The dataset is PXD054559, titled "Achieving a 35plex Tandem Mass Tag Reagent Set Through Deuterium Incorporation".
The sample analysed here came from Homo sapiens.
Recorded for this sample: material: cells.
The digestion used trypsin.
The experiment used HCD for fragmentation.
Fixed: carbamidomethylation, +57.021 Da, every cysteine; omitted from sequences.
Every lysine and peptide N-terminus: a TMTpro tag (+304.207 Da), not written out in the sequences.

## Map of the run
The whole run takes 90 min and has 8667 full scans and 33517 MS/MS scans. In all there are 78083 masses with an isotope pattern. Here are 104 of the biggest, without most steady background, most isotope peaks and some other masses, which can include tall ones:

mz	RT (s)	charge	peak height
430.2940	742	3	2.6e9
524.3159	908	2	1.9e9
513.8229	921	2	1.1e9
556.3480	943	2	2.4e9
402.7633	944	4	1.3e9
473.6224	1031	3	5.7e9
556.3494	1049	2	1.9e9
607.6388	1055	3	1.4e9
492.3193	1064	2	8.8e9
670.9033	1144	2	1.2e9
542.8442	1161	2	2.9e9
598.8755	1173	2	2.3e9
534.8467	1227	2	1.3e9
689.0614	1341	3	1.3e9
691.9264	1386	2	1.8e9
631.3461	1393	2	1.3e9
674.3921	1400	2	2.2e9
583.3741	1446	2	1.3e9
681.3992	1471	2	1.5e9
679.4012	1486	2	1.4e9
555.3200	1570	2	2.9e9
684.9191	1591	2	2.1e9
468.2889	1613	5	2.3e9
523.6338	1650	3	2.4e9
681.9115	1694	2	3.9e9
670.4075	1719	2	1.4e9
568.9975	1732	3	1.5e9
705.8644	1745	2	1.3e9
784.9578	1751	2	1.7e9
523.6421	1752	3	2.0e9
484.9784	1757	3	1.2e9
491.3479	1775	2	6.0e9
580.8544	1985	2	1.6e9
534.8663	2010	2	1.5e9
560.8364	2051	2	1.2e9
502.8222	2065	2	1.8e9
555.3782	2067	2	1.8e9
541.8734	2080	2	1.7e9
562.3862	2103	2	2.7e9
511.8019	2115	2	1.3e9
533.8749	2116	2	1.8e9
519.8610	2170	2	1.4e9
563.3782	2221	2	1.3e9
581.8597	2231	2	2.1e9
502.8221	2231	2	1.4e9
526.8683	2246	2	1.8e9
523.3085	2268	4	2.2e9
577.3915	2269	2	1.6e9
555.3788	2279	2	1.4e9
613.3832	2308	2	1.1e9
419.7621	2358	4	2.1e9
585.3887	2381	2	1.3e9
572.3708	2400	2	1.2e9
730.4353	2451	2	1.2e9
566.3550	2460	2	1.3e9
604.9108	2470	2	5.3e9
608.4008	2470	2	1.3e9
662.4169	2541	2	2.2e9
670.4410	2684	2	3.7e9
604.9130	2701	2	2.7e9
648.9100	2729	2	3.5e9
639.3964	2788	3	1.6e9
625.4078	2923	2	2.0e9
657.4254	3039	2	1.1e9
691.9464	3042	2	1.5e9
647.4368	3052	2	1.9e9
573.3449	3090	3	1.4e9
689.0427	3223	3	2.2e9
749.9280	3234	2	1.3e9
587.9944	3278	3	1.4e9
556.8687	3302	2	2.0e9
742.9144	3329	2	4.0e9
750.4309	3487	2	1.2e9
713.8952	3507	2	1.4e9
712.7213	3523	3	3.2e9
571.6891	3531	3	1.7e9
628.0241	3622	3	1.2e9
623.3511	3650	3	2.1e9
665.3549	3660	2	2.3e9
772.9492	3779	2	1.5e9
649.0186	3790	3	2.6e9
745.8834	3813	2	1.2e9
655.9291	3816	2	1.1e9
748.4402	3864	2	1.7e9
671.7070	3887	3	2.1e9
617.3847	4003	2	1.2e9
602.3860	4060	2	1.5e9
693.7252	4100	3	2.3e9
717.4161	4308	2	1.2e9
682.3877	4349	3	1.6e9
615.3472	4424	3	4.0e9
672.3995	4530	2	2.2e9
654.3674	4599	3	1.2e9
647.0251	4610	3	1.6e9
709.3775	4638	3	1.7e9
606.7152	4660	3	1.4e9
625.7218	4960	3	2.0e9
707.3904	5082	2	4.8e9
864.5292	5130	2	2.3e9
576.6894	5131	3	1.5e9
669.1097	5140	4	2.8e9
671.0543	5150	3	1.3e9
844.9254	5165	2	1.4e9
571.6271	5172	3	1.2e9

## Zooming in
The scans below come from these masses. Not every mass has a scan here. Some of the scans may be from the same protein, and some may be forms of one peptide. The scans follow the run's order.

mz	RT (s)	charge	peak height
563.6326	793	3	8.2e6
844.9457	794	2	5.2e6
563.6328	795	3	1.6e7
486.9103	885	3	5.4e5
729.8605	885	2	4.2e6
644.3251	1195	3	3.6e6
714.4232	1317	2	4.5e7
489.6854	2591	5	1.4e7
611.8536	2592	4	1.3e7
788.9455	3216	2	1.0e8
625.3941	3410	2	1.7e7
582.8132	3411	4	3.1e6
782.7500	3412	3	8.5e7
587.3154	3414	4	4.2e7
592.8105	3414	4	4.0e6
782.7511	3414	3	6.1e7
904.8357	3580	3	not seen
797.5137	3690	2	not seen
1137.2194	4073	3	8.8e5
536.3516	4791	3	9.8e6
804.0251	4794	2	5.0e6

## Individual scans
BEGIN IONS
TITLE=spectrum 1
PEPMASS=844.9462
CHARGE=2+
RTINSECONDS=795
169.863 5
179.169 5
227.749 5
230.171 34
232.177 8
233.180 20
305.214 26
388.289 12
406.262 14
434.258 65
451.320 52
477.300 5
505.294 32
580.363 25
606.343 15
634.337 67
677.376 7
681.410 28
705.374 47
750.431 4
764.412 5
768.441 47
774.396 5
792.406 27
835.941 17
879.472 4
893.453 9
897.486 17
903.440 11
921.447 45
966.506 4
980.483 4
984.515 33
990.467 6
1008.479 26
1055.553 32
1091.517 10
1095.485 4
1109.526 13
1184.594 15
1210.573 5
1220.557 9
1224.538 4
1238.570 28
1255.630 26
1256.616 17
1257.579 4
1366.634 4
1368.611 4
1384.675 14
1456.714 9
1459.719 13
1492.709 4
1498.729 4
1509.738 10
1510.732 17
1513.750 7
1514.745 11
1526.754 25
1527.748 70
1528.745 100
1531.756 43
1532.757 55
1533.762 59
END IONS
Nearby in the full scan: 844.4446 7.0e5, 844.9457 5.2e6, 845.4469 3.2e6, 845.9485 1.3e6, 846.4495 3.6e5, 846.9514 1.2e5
Top candidate: EAEASESTEK
Match confidence: 99%
Marked peaks:
634.34 b3
434.26 b1
451.32 y1
768.44 y4
705.37 b4
921.45 b6
984.52 y6
505.29 b2
1055.55 y7
1238.57 b9
681.41 y3
792.41 b5
1255.63 y9
1008.48 b7
305.21 tag ion
580.36 y2
835.94 p-H2O²⁺
897.49 y5
1184.59 y8
606.34 a3
406.26 a1
1109.53 b8
903.44 b6-H2O
1091.52 b8-H2O
893.45 a6
1220.56 b9-H2O
677.38 a4
990.47 b7-H2O
1210.57 a9
477.30 a2
774.40 b5-H2O
764.41 a5
879.47 y5-H2O
966.51 y6-H2O
750.43 y4-H2O
980.48 a7

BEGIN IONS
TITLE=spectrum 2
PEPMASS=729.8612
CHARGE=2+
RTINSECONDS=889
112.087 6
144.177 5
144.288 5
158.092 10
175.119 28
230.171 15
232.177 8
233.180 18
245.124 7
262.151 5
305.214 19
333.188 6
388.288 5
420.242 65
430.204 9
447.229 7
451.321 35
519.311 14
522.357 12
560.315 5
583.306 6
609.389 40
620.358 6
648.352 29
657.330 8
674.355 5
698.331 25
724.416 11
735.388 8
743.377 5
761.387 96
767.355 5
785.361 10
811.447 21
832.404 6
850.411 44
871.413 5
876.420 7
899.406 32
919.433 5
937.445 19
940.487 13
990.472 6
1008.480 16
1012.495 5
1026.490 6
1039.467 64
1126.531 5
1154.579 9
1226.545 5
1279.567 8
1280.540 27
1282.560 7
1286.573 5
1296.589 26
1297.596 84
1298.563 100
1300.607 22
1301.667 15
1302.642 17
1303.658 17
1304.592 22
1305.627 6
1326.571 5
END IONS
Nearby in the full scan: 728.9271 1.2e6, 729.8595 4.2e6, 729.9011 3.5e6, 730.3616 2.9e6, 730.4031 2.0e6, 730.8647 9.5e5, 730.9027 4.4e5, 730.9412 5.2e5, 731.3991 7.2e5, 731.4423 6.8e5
Top candidate: DYDSNLNASR
Match confidence: 99%
Marked peaks:
761.39 y7
420.24 b1
1039.47 y9
899.41 b5
175.12 y1
698.33 b3
305.21 tag ion
785.36 b4
158.09 y1-NH3
430.20 y4-NH3
657.33 y6-NH3
447.23 y4
245.12 y2-NH3
876.42 y8
112.09 immonium R-NH3
333.19 y3
583.31 b2
767.36 b4-H2O
871.41 a5
674.36 y6
1126.53 b7
1012.50 b6
262.15 y2
743.38 y7-H2O
560.32 y5

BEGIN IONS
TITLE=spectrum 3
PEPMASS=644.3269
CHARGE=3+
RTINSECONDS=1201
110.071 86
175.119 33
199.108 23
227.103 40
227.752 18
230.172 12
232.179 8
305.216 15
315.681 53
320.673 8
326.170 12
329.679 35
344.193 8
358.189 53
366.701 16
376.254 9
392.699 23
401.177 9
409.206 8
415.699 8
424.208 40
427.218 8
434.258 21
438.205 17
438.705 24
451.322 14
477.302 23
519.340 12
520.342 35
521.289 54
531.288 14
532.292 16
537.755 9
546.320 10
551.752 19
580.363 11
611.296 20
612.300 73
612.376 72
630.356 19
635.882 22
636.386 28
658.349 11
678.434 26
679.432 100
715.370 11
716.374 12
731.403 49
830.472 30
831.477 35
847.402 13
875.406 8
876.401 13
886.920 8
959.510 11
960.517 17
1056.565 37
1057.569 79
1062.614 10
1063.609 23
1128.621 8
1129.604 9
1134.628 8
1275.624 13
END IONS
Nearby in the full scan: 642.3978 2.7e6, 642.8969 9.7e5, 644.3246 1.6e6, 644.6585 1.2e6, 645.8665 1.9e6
Top candidate: ESHGCPEVTVINER
Match confidence: 99%
Marked peaks:
110.07 immonium H
521.29 b2
358.19 b4²⁺
315.68 y5²⁺
731.40 y6
1056.57 y9
329.68 b3²⁺
175.12 y1
830.47 y7
434.26 b1
630.36 y5
438.21 b5²⁺
305.22 tag ion
531.29 y4
847.40 a5
326.17 internal PEV
959.51 y8
715.37 b4
658.35 b3
401.18 y3-NH3
875.41 b5
427.22 internal PEVT
320.67 b3-H2O²⁺

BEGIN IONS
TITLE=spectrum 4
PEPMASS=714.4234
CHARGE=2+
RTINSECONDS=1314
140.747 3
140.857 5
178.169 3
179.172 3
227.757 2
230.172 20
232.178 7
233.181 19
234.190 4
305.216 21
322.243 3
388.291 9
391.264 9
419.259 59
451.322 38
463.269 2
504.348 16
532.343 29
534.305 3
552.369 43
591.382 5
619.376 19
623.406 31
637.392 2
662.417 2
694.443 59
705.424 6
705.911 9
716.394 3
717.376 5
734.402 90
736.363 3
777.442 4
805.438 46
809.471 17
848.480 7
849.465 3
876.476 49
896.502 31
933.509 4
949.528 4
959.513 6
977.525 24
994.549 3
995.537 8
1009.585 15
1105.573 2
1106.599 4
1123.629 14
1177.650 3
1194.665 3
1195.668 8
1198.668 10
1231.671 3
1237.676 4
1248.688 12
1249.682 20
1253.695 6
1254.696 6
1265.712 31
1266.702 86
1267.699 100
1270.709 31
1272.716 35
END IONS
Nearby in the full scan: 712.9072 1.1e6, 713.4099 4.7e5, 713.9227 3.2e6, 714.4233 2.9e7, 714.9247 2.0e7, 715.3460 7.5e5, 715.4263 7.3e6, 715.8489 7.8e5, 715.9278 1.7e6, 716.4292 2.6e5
Top candidate: NLSDAATK
Match confidence: 99%
Marked peaks:
734.40 b4
419.26 b1
694.44 y4
876.48 b6
805.44 b5
552.37 y2
451.32 y1
896.50 y6
623.41 y3
532.34 b2
977.53 b7
305.22 tag ion
619.38 b3
809.47 y5
504.35 a2
1009.59 y7
705.91 p-NH3²⁺
391.26 a1
848.48 a6
705.42 p-H2O²⁺
959.51 b7-H2O
591.38 a3
717.38 b4-NH3
777.44 a5
949.53 a7
716.39 b4-H2O

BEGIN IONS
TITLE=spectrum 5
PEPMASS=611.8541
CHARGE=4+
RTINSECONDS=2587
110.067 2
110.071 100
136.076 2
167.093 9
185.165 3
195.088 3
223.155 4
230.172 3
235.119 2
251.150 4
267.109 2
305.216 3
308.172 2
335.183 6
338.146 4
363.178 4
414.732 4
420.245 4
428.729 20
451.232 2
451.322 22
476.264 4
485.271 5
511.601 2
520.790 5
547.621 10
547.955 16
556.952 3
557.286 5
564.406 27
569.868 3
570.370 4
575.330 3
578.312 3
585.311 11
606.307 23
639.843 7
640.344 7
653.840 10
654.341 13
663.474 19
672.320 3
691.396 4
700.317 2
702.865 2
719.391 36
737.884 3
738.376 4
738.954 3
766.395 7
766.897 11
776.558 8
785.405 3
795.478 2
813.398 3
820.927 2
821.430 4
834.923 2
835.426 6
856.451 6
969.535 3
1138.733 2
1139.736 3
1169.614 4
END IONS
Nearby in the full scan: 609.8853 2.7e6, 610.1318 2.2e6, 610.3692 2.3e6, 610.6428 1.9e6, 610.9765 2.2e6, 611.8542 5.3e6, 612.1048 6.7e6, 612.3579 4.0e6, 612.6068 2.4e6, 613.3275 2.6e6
Top candidate: DGELHIAEHPAGHLVLK
Match confidence: 99%
Marked peaks:
110.07 immonium H
719.39 b4
564.41 y2
606.31 b3
451.32 y1
428.73 b5²⁺
663.47 y3
654.34 b9²⁺ 13C
766.90 b12²⁺ 13C
585.31 b8²⁺
653.84 b9²⁺
167.09 internal GH-CO
776.56 y4
766.40 b12²⁺
856.45 b5
485.27 b6²⁺
557.29 b13³⁺ 13C
520.79 b7²⁺
251.15 internal LH
363.18 internal HPAG
691.40 a4
223.16 internal LH-CO
476.26 b6-H2O²⁺
420.25 b1
1169.61 b8
338.15 internal AEH
570.37 y8²⁺ 13C
556.95 b13³⁺
578.31 a3
305.22 tag ion
575.33 internal PAGHLV
569.87 y8²⁺
195.09 internal GH
969.54 b6
737.88 b11²⁺
1139.74 y8 13C
451.23 internal HIAE
1138.73 y8
834.92 b13²⁺
235.12 internal HP
267.11 internal EH
308.17 internal GHL

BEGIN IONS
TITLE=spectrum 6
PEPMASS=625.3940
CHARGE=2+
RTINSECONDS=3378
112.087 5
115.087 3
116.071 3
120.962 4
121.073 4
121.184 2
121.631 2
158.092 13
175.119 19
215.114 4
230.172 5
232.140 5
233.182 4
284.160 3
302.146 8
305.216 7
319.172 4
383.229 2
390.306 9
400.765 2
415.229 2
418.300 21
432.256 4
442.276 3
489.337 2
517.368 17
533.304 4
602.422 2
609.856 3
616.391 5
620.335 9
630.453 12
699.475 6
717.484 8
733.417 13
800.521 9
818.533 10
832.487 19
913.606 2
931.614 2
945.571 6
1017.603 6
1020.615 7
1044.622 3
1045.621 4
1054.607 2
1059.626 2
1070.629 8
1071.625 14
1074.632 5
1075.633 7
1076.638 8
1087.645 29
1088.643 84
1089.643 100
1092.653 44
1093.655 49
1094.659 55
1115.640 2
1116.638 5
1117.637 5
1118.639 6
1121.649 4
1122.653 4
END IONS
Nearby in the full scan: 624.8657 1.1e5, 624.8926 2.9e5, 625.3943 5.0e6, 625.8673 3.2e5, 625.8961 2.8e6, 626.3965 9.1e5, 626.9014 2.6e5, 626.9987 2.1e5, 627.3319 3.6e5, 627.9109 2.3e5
Top candidate: LVLSTLSGR
Match confidence: 99%
Marked peaks:
418.30 b1
832.49 y8
175.12 y1
517.37 b2
158.09 y1-NH3
733.42 y7
630.45 b3
818.53 b5
390.31 a1
800.52 b5-H2O
620.34 y6
302.15 y3-NH3
717.48 b4
305.22 tag ion
699.48 b4-H2O
112.09 immonium R-NH3
232.14 y2
616.39 p-H2O²⁺
319.17 y3
533.30 y5
432.26 y4
215.11 y2-NH3
931.61 b6
415.23 y4-NH3
913.61 b6-H2O

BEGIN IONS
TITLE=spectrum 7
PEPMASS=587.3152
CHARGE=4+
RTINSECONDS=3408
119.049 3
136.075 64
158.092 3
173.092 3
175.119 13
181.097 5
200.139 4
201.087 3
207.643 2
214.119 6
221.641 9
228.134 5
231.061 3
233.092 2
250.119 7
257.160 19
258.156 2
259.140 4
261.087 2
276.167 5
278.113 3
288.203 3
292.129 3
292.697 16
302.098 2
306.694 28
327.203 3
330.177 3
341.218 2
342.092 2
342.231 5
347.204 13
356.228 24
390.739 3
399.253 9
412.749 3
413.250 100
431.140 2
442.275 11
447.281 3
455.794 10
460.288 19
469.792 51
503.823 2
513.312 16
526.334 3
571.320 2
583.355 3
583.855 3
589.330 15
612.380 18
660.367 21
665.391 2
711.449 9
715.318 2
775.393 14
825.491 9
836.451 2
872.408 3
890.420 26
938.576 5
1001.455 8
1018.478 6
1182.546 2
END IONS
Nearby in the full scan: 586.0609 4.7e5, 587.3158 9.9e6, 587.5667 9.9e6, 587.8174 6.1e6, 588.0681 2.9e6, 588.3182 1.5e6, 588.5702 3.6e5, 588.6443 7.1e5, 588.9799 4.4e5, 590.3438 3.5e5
Top candidate: HAVVNLINYQDDAELATR
Match confidence: 99%
Marked peaks:
413.25 b5²⁺
136.08 immonium Y
469.79 b6²⁺
306.69 b3²⁺
890.42 y8
356.23 b4²⁺
660.37 y6
257.16 b2²⁺
460.29 y4
612.38 b3
513.31 b2
589.33 y5
775.39 y7
347.20 y3
175.12 y1
442.28 b1
711.45 b4
825.49 b5
221.64 b1²⁺
1001.46 y9-NH3
250.12 internal NY-CO
1018.48 y9
214.12 internal VN
276.17 y2
228.13 internal NL
938.58 b6
200.14 internal NL-CO
259.14 y2-NH3
583.86 b8²⁺ 13C
583.36 b8²⁺
292.13 internal YQ
201.09 internal AE
526.33 b7²⁺
158.09 y1-NH3
330.18 y3-NH3
278.11 internal NY
231.06 internal DD
327.20 internal VNL
872.41 y8-H2O
173.09 internal AT
258.16 y2-H2O
571.32 y5-H2O
431.14 internal DDAE
302.10 internal DDA
341.22 internal NLI

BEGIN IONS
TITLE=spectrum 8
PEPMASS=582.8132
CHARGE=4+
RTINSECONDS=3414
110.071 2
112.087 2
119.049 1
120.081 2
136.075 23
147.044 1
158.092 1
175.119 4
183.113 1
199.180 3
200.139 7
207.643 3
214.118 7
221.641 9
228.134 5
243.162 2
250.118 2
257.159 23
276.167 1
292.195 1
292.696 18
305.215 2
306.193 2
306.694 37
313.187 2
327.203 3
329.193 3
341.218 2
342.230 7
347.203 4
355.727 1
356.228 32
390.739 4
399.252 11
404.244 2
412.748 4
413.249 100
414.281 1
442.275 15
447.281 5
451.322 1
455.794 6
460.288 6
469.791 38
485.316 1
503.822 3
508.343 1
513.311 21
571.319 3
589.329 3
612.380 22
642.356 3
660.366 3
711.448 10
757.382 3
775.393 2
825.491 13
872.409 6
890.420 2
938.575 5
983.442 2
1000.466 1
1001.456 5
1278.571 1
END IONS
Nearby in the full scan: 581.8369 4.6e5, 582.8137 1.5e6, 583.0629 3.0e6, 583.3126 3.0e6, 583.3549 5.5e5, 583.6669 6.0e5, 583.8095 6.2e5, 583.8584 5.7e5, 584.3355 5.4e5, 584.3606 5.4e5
Top candidate: none found

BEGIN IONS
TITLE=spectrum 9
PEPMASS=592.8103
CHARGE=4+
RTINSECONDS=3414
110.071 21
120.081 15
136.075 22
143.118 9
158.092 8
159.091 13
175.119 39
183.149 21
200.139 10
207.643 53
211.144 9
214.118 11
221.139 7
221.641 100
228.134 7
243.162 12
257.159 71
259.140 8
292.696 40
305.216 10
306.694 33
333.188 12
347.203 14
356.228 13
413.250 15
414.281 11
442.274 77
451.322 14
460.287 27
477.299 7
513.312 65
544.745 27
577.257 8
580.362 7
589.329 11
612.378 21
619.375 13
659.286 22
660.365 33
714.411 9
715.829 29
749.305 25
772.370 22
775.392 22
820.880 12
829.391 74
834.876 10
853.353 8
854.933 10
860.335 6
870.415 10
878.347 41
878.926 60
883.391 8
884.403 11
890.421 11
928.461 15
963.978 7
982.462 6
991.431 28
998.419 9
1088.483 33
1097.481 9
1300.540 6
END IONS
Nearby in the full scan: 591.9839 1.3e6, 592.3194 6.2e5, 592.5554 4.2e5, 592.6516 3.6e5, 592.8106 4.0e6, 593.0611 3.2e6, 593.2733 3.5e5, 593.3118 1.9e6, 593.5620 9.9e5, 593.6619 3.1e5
Relative to scan 7, the neutral mass is about 21.98 Da heavier. The peaks in common include scan 7's b4²⁺, b5²⁺, y1, y3, y4, y5, y6 and y7.
Top candidate: HAVVNLINYQDDAELATR + a sodium ion in place of a proton (+21.982 Da) (site open)
Match confidence: 90%
Marked peaks:
221.64 b1²⁺
442.27 b1
829.39 y14²⁺
257.16 b2²⁺
513.31 b2
878.93 y15²⁺
175.12 y1
660.37 y6
306.69 b3²⁺
715.83 y12²⁺
460.29 y4
136.08 immonium Y
772.37 y13²⁺
659.29 y11²⁺
775.39 y7
110.07 immonium H
612.38 b3
413.25 b5²⁺
928.46 y16²⁺
347.20 y3
356.23 b4²⁺
820.88 y14-NH3²⁺
214.12 internal VN
414.28 a1
589.33 y5
305.22 tag ion
870.42 y15-NH3²⁺
200.14 internal NL-CO
854.93 b12²⁺
158.09 y1-NH3
259.14 y2-NH3
228.13 internal NL
963.98 y17²⁺
1300.54 y11-NH3

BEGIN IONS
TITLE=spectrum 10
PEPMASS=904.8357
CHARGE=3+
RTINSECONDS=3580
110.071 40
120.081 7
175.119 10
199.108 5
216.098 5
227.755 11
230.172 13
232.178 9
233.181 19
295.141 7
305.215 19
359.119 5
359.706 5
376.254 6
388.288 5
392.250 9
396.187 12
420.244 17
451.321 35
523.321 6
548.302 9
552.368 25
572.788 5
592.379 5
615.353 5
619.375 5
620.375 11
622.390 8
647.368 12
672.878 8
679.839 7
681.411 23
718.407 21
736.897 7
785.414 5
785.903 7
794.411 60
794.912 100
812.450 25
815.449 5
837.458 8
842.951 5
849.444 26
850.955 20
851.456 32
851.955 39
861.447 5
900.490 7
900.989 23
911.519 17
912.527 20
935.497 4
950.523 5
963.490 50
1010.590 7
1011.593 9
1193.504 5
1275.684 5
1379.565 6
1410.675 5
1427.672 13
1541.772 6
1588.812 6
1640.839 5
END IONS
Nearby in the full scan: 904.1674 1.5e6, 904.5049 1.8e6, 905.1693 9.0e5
Top candidate: SKFEENEDIVVMETK selected as M+2
Match confidence: 99%
Marked peaks:
794.91 b8²⁺ 13C
794.41 b8²⁺
851.96 b9²⁺ 13C2
451.32 y1
851.46 b9²⁺ 13C
552.37 y2
812.45 y4
900.99 b10²⁺ 13C
681.41 y3
850.96 b9²⁺
912.53 y5 13C
305.22 tag ion
911.52 y5
392.25 b1
1011.59 y6 13C
1010.59 y6
785.90 b8-NH3²⁺
900.49 b10²⁺
736.90 b7²⁺
120.08 immonium F
615.35 b5²⁺
785.41 b8-H2O²⁺
359.12 internal NED

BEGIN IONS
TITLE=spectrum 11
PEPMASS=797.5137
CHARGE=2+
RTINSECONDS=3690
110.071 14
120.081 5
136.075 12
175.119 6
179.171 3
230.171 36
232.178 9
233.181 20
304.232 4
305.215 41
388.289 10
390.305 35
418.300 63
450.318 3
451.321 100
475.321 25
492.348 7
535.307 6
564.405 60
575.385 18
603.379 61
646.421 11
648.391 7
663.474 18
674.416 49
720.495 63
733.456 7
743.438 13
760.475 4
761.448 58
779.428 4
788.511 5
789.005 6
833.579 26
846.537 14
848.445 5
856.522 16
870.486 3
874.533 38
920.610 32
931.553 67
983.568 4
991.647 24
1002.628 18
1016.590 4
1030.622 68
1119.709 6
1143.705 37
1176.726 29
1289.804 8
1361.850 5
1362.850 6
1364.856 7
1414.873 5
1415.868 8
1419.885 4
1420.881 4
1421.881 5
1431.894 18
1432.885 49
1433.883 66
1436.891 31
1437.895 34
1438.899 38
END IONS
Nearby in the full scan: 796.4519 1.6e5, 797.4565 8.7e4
Top candidate: LGQASLGVIK
Match confidence: 99%
Marked peaks:
451.32 y1
1030.62 b8
931.55 b7
418.30 b1
720.50 y4
603.38 b3
564.41 y2
761.45 b5
674.42 b4
305.22 tag ion
874.53 b6
1143.71 b9
390.31 a1
920.61 y6
1176.73 y9
833.58 y5
475.32 b2
991.65 y7
575.39 a3
1002.63 a8
663.47 y3
856.52 b6-H2O
846.54 a6
743.44 b5-H2O
646.42 a4
733.46 a5
789.01 p-NH3²⁺
1119.71 y8
788.51 p-H2O²⁺

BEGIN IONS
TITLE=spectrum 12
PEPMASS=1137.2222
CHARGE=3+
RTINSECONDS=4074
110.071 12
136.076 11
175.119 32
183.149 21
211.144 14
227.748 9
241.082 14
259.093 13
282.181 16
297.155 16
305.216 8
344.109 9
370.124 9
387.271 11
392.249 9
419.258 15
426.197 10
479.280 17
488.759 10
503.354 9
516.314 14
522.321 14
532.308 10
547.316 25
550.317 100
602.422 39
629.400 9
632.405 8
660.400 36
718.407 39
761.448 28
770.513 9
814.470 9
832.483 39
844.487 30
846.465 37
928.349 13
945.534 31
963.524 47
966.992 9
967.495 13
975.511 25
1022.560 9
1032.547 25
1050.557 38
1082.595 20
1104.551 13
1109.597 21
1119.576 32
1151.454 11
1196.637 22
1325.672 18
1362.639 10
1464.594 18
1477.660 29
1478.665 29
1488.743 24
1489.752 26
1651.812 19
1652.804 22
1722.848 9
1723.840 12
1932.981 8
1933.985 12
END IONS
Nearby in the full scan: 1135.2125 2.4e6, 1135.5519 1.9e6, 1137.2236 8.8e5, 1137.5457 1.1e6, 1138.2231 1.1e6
Top candidate: SSAPAQEEEEDPLAYYENHTSQIEIVR
Match confidence: 99%
Marked peaks:
550.32 b3
718.41 b5
846.47 b6
175.12 y1
945.53 y8
844.49 y7
1478.67 b11 13C
1477.66 b11
1489.75 y12 13C
975.51 b7
1488.74 y12
1652.80 y13 13C
1196.64 y10
183.15 internal PL-CO
1082.60 y9
1651.81 y13
1325.67 y11
479.28 b2
297.16 internal PAQ
282.18 internal PLA
522.32 a3
211.14 internal PL
241.08 internal EE-H2O
516.31 y4
259.09 internal EE
967.50 y16²⁺ 13C
1104.55 b8
1933.99 y16 13C
1723.84 y14 13C
110.07 immonium H
136.08 immonium Y
387.27 y3
1362.64 b10
426.20 internal PAQE
532.31 b3-H2O
629.40 y5
1722.85 y14
966.99 y16²⁺
392.25 b1
1932.98 y16
305.22 tag ion

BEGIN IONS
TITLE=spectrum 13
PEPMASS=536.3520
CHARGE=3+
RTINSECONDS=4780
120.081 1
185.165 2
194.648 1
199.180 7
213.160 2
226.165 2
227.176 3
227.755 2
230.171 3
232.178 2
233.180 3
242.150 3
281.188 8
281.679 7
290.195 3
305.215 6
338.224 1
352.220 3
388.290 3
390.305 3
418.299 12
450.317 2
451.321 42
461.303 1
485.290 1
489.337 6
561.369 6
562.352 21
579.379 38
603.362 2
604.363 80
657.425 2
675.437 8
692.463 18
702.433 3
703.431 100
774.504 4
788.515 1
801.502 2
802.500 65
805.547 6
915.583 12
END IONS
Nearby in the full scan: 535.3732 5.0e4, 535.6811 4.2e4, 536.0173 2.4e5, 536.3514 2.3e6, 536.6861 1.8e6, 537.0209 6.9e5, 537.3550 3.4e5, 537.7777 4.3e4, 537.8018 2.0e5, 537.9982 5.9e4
Top candidate: IADVVLLQK
Match confidence: 99%
Marked peaks:
703.43 b4
604.36 b3
802.50 b5
451.32 y1
579.38 y2
562.35 y2-NH3
692.46 y3
418.30 b1
915.58 b6
675.44 y3-NH3
199.18 internal LL-CO
281.68 y2-NH3²⁺
305.22 tag ion
489.34 b2
561.37 y2-H2O
805.55 y4
774.50 a5
390.31 a1
242.15 internal LQ
227.18 internal LL
290.20 y2²⁺
213.16 internal VL
226.17 y1²⁺
185.17 internal VL-CO
338.22 y3-NH3²⁺
788.52 y4-NH3

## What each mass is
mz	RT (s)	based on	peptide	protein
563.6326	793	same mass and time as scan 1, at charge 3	EAEASESTEK	NOC3L
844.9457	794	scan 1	EAEASESTEK	NOC3L
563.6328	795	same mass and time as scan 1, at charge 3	EAEASESTEK	NOC3L
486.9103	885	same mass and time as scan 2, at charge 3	DYDSNLNASR	ITPR3
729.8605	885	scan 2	DYDSNLNASR	ITPR3
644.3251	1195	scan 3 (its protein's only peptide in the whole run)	ESHGCPEVTVINER	ZFAND1 (rests on one peptide)
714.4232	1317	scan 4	NLSDAATK	CTNNB1
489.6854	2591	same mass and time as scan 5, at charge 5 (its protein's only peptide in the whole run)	DGELHIAEHPAGHLVLK	PUM3 (rests on one peptide)
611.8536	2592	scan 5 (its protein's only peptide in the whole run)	DGELHIAEHPAGHLVLK	PUM3 (rests on one peptide)
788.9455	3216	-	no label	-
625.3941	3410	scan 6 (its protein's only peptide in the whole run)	LVLSTLSGR	RCL1 (rests on one peptide)
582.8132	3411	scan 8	no label	-
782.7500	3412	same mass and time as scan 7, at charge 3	HAVVNLINYQDDAELATR	CTNNB1
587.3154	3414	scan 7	HAVVNLINYQDDAELATR	CTNNB1
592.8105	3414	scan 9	HAVVNLINYQDDAELATR with a sodium ion in place of a proton (+21.982 Da) (unlocalised)	CTNNB1
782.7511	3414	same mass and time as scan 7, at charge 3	HAVVNLINYQDDAELATR	CTNNB1
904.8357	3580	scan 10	SKFEENEDIVVMETK selected as M+2	ITPR3
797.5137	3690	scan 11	LGQASLGVIK	NOC3L
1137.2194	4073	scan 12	SSAPAQEEEEDPLAYYENHTSQIEIVR	ITPR3
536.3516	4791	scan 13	IADVVLLQK	ITPR3
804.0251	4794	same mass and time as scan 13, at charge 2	IADVVLLQK	ITPR3

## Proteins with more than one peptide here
- Scans 1 and 11: 2 peptides of Nucleolar complex protein 3 homolog (NOC3L, Q8WTT2). These scans cover residues 394-403 and 477-486 of its 800 residues.
- Scans 2, 10, 12 and 13: 4 peptides of Inositol 1,4,5-trisphosphate-gated calcium channel ITPR3 (ITPR3, Q14573). These scans cover residues 84-92, 814-823, 954-968 and 2102-2128 of its 2671 residues.
- Scans 4, 7 and 9: 2 peptides of Catenin beta-1 (CTNNB1, P35222). These scans cover residues 134-151 and 387-394 of its 781 residues.